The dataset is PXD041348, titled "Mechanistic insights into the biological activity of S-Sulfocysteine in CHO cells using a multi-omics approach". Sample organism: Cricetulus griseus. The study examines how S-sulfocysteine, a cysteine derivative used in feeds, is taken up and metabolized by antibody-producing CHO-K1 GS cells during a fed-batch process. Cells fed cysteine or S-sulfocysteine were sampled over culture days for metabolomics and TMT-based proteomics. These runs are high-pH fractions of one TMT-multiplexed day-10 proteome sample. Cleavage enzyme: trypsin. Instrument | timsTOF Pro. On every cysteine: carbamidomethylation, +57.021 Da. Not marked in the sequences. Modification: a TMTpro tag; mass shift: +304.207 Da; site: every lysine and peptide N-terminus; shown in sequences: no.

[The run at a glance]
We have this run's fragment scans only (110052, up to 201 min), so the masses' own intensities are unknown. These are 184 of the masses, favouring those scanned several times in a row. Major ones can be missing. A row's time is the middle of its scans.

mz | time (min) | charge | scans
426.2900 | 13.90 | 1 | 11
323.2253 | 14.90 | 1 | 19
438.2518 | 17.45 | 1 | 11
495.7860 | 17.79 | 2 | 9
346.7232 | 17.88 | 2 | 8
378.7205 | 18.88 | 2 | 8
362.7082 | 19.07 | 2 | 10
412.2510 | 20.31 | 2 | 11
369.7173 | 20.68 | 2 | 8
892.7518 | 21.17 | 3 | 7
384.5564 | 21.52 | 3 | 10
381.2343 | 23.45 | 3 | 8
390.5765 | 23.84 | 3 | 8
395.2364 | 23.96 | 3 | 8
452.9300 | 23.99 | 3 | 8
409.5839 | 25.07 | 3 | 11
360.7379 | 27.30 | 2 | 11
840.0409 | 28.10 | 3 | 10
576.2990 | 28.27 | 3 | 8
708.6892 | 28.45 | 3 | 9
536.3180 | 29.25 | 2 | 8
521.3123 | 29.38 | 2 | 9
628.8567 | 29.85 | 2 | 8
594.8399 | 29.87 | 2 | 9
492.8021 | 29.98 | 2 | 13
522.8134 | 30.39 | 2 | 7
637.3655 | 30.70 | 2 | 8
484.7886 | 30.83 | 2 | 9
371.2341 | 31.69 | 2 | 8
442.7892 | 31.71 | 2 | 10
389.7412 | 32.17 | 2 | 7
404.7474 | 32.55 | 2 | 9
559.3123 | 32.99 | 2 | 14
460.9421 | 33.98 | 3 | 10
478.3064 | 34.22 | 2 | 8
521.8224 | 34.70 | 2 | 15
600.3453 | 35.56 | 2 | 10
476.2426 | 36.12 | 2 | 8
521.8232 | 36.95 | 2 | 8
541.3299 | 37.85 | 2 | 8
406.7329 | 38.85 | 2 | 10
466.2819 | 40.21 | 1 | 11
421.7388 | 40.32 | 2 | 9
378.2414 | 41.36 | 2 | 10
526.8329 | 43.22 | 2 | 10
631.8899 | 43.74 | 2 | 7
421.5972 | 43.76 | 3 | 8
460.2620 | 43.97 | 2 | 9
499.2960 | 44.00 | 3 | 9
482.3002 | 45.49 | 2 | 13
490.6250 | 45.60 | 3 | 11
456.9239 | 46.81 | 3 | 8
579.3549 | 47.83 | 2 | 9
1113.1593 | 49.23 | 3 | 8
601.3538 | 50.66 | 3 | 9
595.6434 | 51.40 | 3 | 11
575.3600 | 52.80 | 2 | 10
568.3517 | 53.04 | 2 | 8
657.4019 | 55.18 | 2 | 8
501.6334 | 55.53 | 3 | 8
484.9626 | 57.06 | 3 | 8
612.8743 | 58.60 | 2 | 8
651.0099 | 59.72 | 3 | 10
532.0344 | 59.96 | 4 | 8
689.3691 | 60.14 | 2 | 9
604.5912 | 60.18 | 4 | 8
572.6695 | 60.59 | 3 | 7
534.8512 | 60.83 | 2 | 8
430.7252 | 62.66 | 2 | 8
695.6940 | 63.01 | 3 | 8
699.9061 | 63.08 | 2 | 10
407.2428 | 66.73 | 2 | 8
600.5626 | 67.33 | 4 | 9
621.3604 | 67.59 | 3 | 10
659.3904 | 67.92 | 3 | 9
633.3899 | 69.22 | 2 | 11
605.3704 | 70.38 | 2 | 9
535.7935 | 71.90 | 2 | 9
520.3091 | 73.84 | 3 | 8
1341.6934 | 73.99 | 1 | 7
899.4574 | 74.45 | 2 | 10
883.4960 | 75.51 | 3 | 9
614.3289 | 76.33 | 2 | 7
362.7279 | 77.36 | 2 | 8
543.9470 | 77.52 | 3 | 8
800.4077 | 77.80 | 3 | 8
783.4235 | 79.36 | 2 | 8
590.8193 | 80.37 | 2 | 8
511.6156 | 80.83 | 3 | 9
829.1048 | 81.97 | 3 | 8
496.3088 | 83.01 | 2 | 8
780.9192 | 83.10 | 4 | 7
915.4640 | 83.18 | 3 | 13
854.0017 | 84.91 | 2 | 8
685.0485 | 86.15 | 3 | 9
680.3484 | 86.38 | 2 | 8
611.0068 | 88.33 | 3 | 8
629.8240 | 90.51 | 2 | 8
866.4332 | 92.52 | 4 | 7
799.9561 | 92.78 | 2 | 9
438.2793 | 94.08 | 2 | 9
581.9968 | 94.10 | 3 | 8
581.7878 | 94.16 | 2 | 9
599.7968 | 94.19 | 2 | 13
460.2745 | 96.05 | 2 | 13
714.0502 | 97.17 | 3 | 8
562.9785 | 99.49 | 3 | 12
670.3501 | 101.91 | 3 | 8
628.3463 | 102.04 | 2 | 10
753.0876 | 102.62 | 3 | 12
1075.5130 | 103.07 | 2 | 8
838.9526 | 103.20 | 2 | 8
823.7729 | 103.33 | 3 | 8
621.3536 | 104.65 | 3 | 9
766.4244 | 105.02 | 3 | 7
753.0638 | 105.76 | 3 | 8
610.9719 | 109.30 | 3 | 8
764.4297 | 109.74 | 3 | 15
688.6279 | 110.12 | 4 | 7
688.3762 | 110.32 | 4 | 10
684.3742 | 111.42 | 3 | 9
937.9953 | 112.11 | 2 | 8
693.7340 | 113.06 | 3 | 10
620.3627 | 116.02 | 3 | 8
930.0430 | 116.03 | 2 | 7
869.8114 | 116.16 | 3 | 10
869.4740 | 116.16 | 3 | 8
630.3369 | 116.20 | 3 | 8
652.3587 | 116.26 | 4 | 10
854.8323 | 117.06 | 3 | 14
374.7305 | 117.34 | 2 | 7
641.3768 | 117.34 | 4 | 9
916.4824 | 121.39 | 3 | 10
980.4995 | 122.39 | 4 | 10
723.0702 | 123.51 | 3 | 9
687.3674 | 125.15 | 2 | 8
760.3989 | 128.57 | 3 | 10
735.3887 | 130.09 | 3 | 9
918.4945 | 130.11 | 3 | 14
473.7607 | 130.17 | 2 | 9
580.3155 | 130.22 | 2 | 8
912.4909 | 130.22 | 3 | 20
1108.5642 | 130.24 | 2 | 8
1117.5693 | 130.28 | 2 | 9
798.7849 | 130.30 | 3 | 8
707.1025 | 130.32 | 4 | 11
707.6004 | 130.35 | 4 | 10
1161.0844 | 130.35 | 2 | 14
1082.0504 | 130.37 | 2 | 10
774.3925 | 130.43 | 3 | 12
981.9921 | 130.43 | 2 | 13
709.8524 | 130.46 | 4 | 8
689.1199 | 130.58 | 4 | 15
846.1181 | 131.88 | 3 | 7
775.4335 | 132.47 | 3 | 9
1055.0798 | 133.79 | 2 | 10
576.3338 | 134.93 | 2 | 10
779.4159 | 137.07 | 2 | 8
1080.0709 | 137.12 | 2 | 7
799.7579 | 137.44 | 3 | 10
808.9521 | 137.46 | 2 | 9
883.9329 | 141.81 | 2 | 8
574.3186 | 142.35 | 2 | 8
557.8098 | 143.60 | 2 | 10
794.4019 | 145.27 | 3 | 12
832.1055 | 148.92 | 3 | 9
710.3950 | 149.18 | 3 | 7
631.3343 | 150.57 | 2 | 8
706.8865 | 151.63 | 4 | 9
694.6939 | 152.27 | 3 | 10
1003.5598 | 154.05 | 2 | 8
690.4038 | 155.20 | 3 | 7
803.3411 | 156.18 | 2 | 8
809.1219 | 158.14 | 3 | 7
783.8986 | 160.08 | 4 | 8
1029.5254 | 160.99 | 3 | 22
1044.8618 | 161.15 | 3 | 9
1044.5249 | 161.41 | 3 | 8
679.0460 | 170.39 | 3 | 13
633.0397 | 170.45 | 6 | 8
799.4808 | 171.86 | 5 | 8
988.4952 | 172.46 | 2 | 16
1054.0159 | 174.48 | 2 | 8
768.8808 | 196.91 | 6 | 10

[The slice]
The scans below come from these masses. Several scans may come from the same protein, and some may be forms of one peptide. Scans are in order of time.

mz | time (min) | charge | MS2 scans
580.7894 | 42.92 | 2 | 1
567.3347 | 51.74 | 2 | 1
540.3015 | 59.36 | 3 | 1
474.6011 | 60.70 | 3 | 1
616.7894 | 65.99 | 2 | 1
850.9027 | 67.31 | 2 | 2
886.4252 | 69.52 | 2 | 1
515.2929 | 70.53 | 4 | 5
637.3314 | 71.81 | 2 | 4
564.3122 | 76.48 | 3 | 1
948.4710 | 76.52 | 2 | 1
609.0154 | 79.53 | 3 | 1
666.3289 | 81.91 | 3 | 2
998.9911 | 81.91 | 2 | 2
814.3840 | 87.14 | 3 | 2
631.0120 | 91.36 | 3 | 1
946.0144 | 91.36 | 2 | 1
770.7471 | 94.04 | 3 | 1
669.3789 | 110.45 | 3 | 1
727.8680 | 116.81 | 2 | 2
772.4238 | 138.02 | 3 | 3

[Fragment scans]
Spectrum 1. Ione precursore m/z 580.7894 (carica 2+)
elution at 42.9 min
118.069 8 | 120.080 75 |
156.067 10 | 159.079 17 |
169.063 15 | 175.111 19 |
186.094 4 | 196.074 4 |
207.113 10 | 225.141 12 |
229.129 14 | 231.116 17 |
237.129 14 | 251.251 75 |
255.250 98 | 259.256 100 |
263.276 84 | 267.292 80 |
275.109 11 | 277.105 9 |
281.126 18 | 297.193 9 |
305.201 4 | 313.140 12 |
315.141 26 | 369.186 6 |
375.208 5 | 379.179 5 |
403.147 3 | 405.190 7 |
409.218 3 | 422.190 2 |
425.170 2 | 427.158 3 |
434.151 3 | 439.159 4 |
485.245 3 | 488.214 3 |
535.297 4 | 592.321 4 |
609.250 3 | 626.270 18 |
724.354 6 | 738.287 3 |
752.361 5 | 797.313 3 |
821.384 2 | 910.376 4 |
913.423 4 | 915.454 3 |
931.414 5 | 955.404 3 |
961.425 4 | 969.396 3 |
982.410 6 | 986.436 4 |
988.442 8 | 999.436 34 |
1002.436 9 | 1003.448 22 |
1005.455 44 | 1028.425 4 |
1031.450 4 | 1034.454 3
Proposed peptide: unknown

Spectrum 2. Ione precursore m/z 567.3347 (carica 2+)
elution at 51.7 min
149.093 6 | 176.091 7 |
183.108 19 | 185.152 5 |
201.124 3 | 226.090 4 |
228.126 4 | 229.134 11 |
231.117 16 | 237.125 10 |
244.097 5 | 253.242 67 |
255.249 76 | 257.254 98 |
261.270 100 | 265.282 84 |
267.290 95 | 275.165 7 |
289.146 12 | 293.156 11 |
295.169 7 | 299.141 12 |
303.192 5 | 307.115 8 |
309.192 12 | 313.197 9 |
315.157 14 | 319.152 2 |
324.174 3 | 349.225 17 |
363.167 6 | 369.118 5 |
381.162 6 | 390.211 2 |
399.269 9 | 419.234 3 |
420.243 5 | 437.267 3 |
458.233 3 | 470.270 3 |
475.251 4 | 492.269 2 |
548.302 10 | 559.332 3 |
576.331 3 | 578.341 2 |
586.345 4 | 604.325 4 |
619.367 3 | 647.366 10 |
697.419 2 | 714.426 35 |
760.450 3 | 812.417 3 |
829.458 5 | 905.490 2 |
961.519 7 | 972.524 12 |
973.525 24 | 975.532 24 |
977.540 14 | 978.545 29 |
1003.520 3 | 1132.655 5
Proposed peptide: DQVLAQR
Est. probability: 0.90
Runners-up: -
Peak annotations:
ion	m/z
y6	714.426
b1	420.243
b2	548.302
b3	647.366
b4	760.450
y4-NH3	470.270
a3	619.367

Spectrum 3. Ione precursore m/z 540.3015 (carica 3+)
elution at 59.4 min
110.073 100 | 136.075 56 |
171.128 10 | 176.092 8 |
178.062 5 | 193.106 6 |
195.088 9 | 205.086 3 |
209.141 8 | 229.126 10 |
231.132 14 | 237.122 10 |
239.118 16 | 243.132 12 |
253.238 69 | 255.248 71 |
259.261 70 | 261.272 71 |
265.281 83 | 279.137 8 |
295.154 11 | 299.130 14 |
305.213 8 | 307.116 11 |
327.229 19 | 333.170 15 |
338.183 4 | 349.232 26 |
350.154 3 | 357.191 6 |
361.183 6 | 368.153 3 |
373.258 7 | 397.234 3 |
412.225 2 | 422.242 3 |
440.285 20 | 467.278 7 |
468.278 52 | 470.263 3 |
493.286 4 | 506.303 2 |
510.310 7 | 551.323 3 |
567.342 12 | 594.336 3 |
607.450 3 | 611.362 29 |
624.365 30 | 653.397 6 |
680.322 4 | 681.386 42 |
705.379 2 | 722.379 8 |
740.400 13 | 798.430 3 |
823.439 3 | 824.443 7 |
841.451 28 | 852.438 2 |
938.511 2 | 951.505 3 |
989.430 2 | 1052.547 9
Proposed peptide: YVGGPTETHVVR
Est. probability: 0.99
Runners-up: -
Peak annotations:
ion	m/z
y3	373.258
y4	510.310
y5	611.362
y6	740.400
y7	841.451
y8	938.511
y10	1052.547
b1	468.278
b2	567.342
b3	624.365
b4	681.386
y4-NH3	493.286
y5-NH3	594.336
y7-H2O	823.439
y7-H2O(2+)	412.225
a1	440.285
a4	653.397
int(THV)	338.183
int(ETH)	368.153
imm. H	110.073
imm. Y	136.075
intact tag	305.213

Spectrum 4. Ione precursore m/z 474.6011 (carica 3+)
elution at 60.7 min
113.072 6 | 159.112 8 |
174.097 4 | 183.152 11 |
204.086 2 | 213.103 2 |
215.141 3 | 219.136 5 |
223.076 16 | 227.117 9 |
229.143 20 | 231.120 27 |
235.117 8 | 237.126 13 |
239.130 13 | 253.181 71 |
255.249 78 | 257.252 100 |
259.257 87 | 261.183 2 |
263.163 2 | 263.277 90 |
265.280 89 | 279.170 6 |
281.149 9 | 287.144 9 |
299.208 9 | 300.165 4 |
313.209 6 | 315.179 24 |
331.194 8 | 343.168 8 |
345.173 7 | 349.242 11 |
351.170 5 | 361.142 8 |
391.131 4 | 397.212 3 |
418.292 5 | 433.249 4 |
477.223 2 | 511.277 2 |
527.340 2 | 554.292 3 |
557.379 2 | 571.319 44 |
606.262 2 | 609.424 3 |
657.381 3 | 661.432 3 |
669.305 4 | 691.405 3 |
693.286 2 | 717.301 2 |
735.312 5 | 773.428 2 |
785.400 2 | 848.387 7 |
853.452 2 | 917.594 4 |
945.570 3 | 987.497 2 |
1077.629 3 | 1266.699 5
Proposed peptide: LRIEECAAR
Est. probability: 0.90
Runners-up: -
Peak annotations:
ion	m/z
y4	477.223
y5	606.262
y6	735.312
y7	848.387
b1	418.292
b5	945.570
y3-NH3	300.165
y6-H2O	717.301
b2-NH3	557.379

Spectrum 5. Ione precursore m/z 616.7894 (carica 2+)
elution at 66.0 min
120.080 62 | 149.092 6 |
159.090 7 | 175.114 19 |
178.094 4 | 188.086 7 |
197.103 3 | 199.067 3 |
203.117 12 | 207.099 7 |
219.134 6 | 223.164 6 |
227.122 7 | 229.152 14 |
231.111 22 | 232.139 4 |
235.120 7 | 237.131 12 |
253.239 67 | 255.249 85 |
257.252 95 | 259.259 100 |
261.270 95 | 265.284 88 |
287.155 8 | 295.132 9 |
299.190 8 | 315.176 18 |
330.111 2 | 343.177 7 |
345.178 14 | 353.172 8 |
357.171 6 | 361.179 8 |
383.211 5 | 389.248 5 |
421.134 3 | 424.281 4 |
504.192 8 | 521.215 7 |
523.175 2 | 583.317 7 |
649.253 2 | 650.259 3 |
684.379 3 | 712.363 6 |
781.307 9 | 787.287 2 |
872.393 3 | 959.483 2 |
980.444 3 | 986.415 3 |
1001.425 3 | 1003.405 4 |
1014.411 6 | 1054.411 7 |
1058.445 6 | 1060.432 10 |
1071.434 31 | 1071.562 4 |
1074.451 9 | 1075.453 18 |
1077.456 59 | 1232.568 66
Proposed peptide: FMECEGR
Est. probability: 0.90
Runners-up: -
Peak annotations:
ion	m/z
y2	232.139
y3	361.179
y4	521.215
y5	650.259
y6	781.307
b2	583.317
b3	712.363
b4	872.393
b5	1001.425
b6	1058.445
y3-H2O	343.177
y4-NH3	504.192
a1	424.281
a3	684.379
precursor	1232.568
imm. F	120.080

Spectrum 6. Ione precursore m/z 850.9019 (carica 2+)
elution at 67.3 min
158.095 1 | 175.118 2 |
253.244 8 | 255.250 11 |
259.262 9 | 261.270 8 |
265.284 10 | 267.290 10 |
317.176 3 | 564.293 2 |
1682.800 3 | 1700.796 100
Proposed peptide: SGDTGAGCWSVSGR
Est. probability: 0.60
Runners-up: -
Peak annotations:
ion	m/z
y1	175.118
b3	564.293
y1-NH3	158.095
precursor	1700.796

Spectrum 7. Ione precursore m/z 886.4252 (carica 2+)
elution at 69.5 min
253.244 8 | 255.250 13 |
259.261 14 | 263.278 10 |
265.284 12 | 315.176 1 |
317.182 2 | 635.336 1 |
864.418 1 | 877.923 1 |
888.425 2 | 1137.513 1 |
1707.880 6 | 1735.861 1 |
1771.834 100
Proposed peptide: ASGDTGAGCWSVSGR
Est. probability: 0.60
Runners-up: -
Peak annotations:
ion	m/z
y11	1137.513
b4	635.336
precursor-NH3(2+)	877.923
precursor	1771.834

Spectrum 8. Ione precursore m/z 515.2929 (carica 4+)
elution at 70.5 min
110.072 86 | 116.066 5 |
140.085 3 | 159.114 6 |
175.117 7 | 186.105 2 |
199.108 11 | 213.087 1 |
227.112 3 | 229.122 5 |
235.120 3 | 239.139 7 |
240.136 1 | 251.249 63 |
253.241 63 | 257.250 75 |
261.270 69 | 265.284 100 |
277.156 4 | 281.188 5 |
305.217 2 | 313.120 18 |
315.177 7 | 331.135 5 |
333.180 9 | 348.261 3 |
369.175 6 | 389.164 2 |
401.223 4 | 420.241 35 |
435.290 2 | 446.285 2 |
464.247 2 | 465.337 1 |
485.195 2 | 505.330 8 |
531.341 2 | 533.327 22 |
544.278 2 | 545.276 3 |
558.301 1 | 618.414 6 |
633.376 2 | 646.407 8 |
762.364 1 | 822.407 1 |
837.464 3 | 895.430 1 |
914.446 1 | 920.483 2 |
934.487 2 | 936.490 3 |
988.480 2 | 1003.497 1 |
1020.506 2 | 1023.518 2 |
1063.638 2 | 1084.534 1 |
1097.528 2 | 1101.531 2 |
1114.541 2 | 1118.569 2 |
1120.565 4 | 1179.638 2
Proposed peptide: DLLHPSPEEEKR
Est. probability: 0.90
Runners-up: -
Peak annotations:
ion	m/z
y1	175.117
b1	420.241
b2	533.327
b3	646.407
a2	505.330
a3	618.414
imm. H	110.072
intact tag	305.217

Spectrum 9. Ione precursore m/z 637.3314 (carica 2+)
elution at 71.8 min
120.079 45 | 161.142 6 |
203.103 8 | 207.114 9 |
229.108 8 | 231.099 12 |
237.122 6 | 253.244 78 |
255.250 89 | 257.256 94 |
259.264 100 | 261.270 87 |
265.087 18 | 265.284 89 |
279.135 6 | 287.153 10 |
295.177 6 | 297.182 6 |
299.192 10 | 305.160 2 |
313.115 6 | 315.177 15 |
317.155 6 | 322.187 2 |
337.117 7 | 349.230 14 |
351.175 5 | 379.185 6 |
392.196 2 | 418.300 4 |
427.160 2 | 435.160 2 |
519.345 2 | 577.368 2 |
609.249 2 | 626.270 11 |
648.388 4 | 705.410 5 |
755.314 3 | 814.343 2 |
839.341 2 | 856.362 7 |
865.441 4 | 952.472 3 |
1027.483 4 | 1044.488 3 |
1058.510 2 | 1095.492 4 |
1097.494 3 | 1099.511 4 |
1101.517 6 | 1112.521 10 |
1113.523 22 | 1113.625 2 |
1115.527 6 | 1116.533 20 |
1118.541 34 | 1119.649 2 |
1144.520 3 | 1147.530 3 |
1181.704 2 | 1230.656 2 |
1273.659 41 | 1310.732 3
Proposed peptide: LTEGCSFR
Est. probability: 0.90
Runners-up: -
Peak annotations:
ion	m/z
y2	322.187
y5	626.270
y6	755.314
y7	856.362
b1	418.300
b2	519.345
b3	648.388
b4	705.410
b5	865.441
b6	952.472
y2-NH3	305.160
y3-NH3	392.196
y5-NH3	609.249
y7-NH3	839.341
precursor	1273.659
imm. F	120.079

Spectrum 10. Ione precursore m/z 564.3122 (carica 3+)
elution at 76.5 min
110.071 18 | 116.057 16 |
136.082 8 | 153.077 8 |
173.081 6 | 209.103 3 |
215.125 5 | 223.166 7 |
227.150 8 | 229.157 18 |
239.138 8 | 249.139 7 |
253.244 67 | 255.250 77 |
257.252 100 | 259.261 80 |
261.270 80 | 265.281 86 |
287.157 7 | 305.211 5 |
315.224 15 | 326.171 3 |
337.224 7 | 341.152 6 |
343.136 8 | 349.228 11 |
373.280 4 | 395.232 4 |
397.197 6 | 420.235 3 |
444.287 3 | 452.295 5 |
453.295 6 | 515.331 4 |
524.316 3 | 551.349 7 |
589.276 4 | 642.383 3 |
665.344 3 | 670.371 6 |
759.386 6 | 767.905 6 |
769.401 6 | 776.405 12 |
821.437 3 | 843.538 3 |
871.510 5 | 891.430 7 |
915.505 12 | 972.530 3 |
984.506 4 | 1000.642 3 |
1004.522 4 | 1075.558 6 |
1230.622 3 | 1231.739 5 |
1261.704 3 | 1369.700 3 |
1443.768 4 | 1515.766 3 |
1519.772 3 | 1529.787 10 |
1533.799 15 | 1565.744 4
Proposed peptide: RPEIDCTLVAGR
Est. probability: 0.90
Runners-up: -
Peak annotations:
ion	m/z
y5	515.331
y7	776.405
y8	891.430
y9	1004.522
y11	1230.622
b5	915.505
b6	1075.558
y7-NH3	759.386
b3-NH3	670.371

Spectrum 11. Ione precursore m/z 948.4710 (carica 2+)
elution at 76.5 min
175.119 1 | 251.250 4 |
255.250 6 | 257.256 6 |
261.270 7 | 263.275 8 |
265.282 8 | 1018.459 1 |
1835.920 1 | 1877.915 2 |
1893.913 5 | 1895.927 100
Proposed peptide: CTALQPDQESGMVR
Est. probability: 0.60
Runners-up: -
Peak annotations:
ion	m/z
y1	175.119
y9	1018.459
precursor	1895.927

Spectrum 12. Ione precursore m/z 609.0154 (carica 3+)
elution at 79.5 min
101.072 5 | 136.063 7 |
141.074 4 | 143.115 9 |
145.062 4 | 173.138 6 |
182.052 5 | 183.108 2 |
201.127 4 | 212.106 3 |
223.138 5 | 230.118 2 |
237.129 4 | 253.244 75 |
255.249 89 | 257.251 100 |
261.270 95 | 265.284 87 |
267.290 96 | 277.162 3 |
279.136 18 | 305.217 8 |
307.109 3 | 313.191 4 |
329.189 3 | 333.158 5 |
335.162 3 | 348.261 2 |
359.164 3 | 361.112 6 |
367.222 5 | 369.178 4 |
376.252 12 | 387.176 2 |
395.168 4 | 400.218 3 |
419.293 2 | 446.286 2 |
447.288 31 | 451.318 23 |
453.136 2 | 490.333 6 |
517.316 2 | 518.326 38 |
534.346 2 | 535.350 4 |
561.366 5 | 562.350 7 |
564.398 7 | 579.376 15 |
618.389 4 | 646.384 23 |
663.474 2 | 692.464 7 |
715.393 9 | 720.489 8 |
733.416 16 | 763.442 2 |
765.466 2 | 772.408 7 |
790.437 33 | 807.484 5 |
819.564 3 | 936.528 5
Proposed peptide: AAAQSGVEDLQK
Est. probability: 0.99
Runners-up: -
Peak annotations:
ion	m/z
y1	451.318
y2	579.376
y3	692.464
y4	807.484
y5	936.528
b1	376.252
b2	447.288
b3	518.326
b4	646.384
b5	733.416
b6	790.437
y2-H2O	561.366
y2-NH3	562.350
a1	348.261
a2	419.293
a3	490.333
a4	618.389
imm. Q	101.072

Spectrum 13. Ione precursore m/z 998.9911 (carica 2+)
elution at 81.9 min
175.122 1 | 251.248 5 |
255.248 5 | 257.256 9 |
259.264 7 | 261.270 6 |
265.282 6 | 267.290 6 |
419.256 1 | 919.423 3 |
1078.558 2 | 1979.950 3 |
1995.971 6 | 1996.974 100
Proposed peptide: NPCQDPYVLTSENR
Est. probability: 0.60
Runners-up: -
Peak annotations:
ion	m/z
y1	175.122
y9	1078.558
b1	419.256
b5	919.423
precursor	1996.974

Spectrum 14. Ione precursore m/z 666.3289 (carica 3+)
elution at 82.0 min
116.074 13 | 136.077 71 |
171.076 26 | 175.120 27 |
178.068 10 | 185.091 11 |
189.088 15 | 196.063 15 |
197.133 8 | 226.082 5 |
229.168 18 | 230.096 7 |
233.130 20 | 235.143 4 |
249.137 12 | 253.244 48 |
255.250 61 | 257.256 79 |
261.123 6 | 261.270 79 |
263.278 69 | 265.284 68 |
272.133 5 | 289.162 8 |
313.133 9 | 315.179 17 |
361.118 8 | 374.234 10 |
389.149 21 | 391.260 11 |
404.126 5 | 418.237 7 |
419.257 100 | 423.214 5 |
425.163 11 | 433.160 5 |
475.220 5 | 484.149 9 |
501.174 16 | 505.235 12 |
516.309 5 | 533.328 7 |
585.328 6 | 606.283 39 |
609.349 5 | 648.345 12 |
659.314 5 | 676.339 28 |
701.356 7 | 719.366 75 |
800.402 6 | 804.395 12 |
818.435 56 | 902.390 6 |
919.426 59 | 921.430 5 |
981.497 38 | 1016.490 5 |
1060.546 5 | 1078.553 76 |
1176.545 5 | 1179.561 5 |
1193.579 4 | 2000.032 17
Proposed peptide: NPCQDPYVLTSENR
Est. probability: 0.99
Runners-up: -
Peak annotations:
ion	m/z
y1	175.120
y2	289.162
y4	505.235
y5	606.283
y6	719.366
y7	818.435
y8	981.497
y9	1078.553
y10	1193.579
b1	419.257
b2	516.309
b3	676.339
b4	804.395
b5	919.426
y2-NH3	272.133
y6-H2O	701.356
y9-H2O	1060.546
y10-NH3	1176.545
b3-NH3	659.314
b5-NH3	902.390
a1	391.260
a3	648.345
int(TS-H2O)	171.076
int(TS)	189.088
int(PY-CO)	233.130
int(PY)	261.123
int(CQD)	404.126
int(DPYV)	475.220
int(PCQD)	501.174
imm. Y	136.077

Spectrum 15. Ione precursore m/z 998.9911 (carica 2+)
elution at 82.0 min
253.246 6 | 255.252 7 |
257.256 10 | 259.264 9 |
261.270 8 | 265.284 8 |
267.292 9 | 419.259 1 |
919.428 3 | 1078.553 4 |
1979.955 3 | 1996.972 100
Same neutral mass as scan 14, at another charge and at about the same time. The peaks in common include that scan's b1, b5 and y9.
Proposed peptide: NPCQDPYVLTSENR
Est. probability: 0.60
Runners-up: -
Peak annotations:
ion	m/z
y9	1078.553
b1	419.259
b5	919.428
precursor	1996.972

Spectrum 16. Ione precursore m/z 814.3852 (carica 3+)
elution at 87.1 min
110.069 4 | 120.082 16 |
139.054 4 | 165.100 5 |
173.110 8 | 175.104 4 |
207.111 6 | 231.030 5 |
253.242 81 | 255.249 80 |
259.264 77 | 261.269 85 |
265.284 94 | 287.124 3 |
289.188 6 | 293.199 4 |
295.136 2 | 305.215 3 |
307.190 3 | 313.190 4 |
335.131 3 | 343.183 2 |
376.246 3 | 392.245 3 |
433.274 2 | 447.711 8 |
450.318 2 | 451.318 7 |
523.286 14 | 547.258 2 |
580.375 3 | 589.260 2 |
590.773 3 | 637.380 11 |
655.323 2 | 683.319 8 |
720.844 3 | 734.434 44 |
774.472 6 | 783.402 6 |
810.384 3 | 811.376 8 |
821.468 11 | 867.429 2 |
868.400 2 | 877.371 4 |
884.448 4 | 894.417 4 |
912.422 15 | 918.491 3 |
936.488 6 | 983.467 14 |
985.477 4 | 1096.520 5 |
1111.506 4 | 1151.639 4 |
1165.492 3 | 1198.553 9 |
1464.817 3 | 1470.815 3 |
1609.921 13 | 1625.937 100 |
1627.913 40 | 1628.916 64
Proposed peptide: SMCQTAQSFCDSPGEK
Est. probability: 0.99
Runners-up: -
Peak annotations:
ion	m/z
y1	451.318
y3	637.380
y4	734.434
y5	821.468
y6	936.488
y7	1096.520
b1	392.245
b2	523.286
b3	683.319
b4	811.376
b5	912.422
b6	983.467
b7	1111.506
b8	1198.553
y6-H2O	918.491
y10-H2O(2+)	720.844
b5-H2O	894.417
a3	655.323
imm. F	120.082
intact tag	305.215

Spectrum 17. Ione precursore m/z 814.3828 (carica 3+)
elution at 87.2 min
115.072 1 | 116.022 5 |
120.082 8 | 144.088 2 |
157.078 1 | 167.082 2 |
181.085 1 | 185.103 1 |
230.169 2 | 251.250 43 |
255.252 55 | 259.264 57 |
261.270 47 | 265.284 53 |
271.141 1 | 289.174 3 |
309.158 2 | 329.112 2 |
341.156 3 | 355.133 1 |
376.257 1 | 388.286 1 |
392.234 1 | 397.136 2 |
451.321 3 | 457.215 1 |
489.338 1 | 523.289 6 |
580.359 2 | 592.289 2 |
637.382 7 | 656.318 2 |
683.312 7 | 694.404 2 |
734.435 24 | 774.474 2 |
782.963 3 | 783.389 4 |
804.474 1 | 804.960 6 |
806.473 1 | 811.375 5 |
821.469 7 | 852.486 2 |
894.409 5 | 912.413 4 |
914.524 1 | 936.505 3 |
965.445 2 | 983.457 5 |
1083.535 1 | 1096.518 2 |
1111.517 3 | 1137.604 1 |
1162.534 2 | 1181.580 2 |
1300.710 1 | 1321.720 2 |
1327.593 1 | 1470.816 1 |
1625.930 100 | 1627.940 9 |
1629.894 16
The same precursor as scan 16 and at about the same time. Shared peaks include scan 16's b6, b7, y1, y3, y4, y5, y6 and y7.
Proposed peptide: SMCQTAQSFCDSPGEK
Est. probability: 0.99
Runners-up: -
Peak annotations:
ion	m/z
y1	451.321
y2	580.359
y3	637.382
y4	734.435
y5	821.469
y6	936.505
y7	1096.518
b2	523.289
b3	683.312
b4	811.375
b5	912.413
b6	983.457
b7	1111.517
b5-H2O	894.409
b6-H2O	965.445
b9-H2O	1327.593
imm. F	120.082

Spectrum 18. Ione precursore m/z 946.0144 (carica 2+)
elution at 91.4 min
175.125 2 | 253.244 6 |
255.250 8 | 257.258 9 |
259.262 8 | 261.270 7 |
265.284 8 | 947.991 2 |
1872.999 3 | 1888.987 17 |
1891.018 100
Proposed peptide: LAQEQGGSDNSLLVR
Est. probability: 0.60
Runners-up: -
Peak annotations:
ion	m/z
precursor	1891.018

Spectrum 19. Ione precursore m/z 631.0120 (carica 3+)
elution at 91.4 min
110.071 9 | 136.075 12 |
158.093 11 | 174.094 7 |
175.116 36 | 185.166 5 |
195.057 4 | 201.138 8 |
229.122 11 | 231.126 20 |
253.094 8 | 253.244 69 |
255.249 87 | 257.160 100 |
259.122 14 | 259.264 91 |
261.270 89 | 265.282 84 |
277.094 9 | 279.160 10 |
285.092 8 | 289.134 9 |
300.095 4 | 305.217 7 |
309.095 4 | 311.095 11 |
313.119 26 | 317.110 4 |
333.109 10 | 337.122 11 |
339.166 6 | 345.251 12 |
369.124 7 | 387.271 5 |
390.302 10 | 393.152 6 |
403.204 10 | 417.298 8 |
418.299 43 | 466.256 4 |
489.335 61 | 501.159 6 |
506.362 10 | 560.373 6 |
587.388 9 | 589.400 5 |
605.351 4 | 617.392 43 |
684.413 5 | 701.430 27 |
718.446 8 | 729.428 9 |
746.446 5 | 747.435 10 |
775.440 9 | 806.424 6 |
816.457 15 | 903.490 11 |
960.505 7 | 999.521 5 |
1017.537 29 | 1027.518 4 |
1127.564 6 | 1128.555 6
Proposed peptide: LAQEQGGSDNSLLVR
Est. probability: 0.99
Runners-up: -
Peak annotations:
ion	m/z
y1	175.116
y3	387.271
y5	587.388
y6	701.430
y7	816.457
y8	903.490
y9	960.505
y10	1017.537
b1	418.299
b2	489.335
b3	617.392
y1-NH3	158.093
y2-NH3	257.160
y10-H2O	999.521
y11-NH3	1128.555
a1	390.302
a3	589.400
int(SDN)	317.110
intact tag	305.217

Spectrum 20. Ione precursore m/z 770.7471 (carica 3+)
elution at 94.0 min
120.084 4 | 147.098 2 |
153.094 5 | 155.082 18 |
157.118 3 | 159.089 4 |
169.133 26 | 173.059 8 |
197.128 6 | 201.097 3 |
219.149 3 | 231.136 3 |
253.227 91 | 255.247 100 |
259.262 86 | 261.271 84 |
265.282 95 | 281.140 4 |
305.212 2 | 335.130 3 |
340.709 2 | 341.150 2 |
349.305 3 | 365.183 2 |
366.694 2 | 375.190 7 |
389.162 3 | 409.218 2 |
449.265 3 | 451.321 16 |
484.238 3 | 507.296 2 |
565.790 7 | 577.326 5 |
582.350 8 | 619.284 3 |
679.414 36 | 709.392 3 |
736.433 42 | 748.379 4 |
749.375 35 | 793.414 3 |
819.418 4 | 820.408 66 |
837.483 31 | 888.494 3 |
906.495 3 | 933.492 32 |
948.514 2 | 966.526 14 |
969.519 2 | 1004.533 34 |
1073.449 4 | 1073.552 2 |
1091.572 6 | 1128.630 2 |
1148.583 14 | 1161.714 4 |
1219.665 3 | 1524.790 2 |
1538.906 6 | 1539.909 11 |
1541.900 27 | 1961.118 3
Proposed peptide: SGQGDALASGPVETGPMK
Est. probability: 0.99
Runners-up: -
Peak annotations:
ion	m/z
y1	451.321
y3	679.414
y4	736.433
y5	837.483
y6	966.526
y9	1219.665
b2	449.265
b3	577.326
b5	749.375
b6	820.408
b7	933.492
b8	1004.533
b9	1091.572
b10	1148.583
y6-H2O	948.514
b9-H2O	1073.552
int(PVETG)	484.238
intact tag	305.212

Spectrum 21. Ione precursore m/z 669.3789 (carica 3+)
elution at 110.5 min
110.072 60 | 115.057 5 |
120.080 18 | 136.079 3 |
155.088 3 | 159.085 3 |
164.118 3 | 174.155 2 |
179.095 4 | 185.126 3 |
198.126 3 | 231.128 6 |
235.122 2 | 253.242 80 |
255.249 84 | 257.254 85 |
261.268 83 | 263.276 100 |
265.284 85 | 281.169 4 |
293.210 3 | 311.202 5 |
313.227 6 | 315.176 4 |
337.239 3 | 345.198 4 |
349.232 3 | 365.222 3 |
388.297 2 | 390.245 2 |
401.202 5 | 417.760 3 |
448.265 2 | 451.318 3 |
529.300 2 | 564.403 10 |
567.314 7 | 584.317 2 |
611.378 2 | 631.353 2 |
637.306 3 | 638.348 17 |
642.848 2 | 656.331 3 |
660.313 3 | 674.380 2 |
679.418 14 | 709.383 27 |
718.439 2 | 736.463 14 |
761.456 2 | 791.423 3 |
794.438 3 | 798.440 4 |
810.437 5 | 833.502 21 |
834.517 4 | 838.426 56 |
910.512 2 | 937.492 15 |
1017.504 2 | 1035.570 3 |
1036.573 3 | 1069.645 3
Proposed peptide: DFAAEVVHPGDLK
Est. probability: 0.99
Runners-up: -
Peak annotations:
ion	m/z
y1	451.318
y2	564.403
y3	679.418
y4	736.463
y5	833.502
y7	1069.645
b2	567.314
b3	638.348
b4	709.383
b5	838.426
b6	937.492
b7	1036.573
y4-H2O	718.439
imm. H	110.072
imm. F	120.080

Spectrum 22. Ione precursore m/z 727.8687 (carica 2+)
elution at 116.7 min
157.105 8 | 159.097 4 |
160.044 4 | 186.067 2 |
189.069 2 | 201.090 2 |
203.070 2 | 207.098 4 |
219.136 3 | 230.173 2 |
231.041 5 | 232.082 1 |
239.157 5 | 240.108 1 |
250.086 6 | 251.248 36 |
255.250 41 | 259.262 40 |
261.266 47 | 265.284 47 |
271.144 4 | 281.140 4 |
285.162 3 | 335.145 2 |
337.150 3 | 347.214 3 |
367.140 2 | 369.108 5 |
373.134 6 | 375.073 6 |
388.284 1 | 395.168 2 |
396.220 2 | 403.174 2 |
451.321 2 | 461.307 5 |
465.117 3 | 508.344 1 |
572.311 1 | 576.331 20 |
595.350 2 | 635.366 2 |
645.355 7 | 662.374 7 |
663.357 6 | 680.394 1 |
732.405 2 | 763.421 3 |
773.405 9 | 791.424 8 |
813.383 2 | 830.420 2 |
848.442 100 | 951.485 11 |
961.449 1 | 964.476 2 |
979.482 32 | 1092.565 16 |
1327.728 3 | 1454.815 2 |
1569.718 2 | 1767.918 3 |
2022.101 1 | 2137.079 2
Proposed peptide: GVDSQGMLLCA
Est. probability: 0.99
Runners-up: -
Peak annotations:
ion	m/z
y2	250.086
b2	461.307
b3	576.331
b4	663.357
b5	791.424
b6	848.442
b7	979.482
b8	1092.565
b4-H2O	645.355
b5-H2O	773.405
b6-H2O	830.420
a4	635.366
a5	763.421
a7	951.485

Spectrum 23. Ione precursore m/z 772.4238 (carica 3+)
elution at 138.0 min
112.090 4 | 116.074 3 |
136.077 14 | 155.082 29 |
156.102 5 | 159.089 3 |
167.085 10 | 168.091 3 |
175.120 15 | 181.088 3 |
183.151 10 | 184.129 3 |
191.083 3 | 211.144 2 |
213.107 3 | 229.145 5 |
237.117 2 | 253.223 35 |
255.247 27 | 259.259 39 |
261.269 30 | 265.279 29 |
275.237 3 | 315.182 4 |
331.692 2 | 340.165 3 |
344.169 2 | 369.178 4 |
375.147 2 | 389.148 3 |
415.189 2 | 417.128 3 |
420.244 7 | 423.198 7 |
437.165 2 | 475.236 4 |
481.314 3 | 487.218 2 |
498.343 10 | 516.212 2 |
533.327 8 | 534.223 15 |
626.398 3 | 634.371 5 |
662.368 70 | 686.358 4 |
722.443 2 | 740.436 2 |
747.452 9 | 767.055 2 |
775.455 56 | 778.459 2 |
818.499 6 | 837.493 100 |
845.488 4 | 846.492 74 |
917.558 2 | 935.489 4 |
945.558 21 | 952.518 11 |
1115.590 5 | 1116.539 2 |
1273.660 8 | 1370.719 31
Proposed peptide: DLELAVPGTYDPNQPIIR
Est. probability: 0.99
Runners-up: -
Peak annotations:
ion	m/z
y1	175.120
y4	498.343
y5	626.398
y6	740.436
y7	837.493
y8	952.518
y9	1115.590
y11	1273.660
y12	1370.719
b1	420.244
b2	533.327
b3	662.368
b4	775.455
b5	846.492
b6	945.558
y4-NH3	481.314
y8-NH3	935.489
a3	634.371
a5	818.499
int(PG)	155.082
int(PI-CO)	183.151
int(PI)	211.144
int(PNQ)	340.165
int(GTYD)	437.165
int(PGTYD)	534.223
imm. Y	136.077

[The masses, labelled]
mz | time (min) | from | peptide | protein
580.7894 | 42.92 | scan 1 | unlabelled | -
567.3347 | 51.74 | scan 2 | DQVLAQR | Mmut
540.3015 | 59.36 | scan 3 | YVGGPTETHVVR | Tpp1
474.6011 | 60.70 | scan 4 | LRIEECAAR | Mmut
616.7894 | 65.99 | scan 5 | FMECEGR | Mmut
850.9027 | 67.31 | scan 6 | SGDTGAGCWSVSGR (uncertain) | Tpp1, if the peptide is right
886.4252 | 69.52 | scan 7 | ASGDTGAGCWSVSGR (uncertain) | Tpp1, if the peptide is right
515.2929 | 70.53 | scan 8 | DLLHPSPEEEKR | 40S ribosomal protein S27-like (A0A8C2QHL8)
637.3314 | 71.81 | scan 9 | LTEGCSFR | 40S ribosomal protein S27-like (A0A8C2QHL8)
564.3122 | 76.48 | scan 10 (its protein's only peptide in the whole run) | RPEIDCTLVAGR | Pxylp1 (rests on one peptide)
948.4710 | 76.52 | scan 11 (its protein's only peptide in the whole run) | CTALQPDQESGMVR (uncertain) | Interferon alpha/beta receptor 2 (G3GT45), if the peptide is right (rests on one peptide)
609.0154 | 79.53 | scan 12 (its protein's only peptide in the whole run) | AAAQSGVEDLQK | Golga2 (rests on one peptide)
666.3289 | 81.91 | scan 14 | NPCQDPYVLTSENR | Efemp1
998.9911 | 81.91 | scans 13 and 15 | NPCQDPYVLTSENR (uncertain) | Efemp1, if the peptide is right
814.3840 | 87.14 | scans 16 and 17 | SMCQTAQSFCDSPGEK | Vps51
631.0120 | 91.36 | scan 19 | LAQEQGGSDNSLLVR | Vps51
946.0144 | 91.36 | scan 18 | LAQEQGGSDNSLLVR (uncertain) | Vps51, if the peptide is right
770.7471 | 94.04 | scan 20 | SGQGDALASGPVETGPMK | Mtor
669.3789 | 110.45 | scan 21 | DFAAEVVHPGDLK | Yars1
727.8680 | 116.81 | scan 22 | GVDSQGMLLCA | Yars1
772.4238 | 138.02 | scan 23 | DLELAVPGTYDPNQPIIR | Mtor

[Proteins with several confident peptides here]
- Scans 2, 4 and 5: 3 peptides of Methylmalonyl-CoA mutase, mitochondrial (Mmut, A0A061ILK7). These scans cover residues 464-472, 524-530 and 605-611 of its 748 residues.
- Scans 8 and 9: 2 peptides of 40S ribosomal protein S27-like (LOC100756750, A0A8C2QHL8). These scans cover residues 6-17 and 73-80 of its 84 residues.
- Scans 16, 17 and 19: 2 peptides of Vacuolar protein sorting-associated protein 51 homolog (Vps51, A0A8C2QF95). These scans cover residues 352-366 and 496-511 of its 778 residues. Scan 18 may belong here too.
- Scans 20 and 23: 2 peptides of Serine/threonine-protein kinase mTOR (Mtor, A0A9J7F8T9). These scans cover residues 1239-1256 and 2135-2152 of its 2549 residues.
- Scans 21 and 22: 2 peptides of Tyrosine--tRNA ligase (Yars1, A0A8C2LU27). These scans cover residues 334-346 and 469-479 of its 564 residues.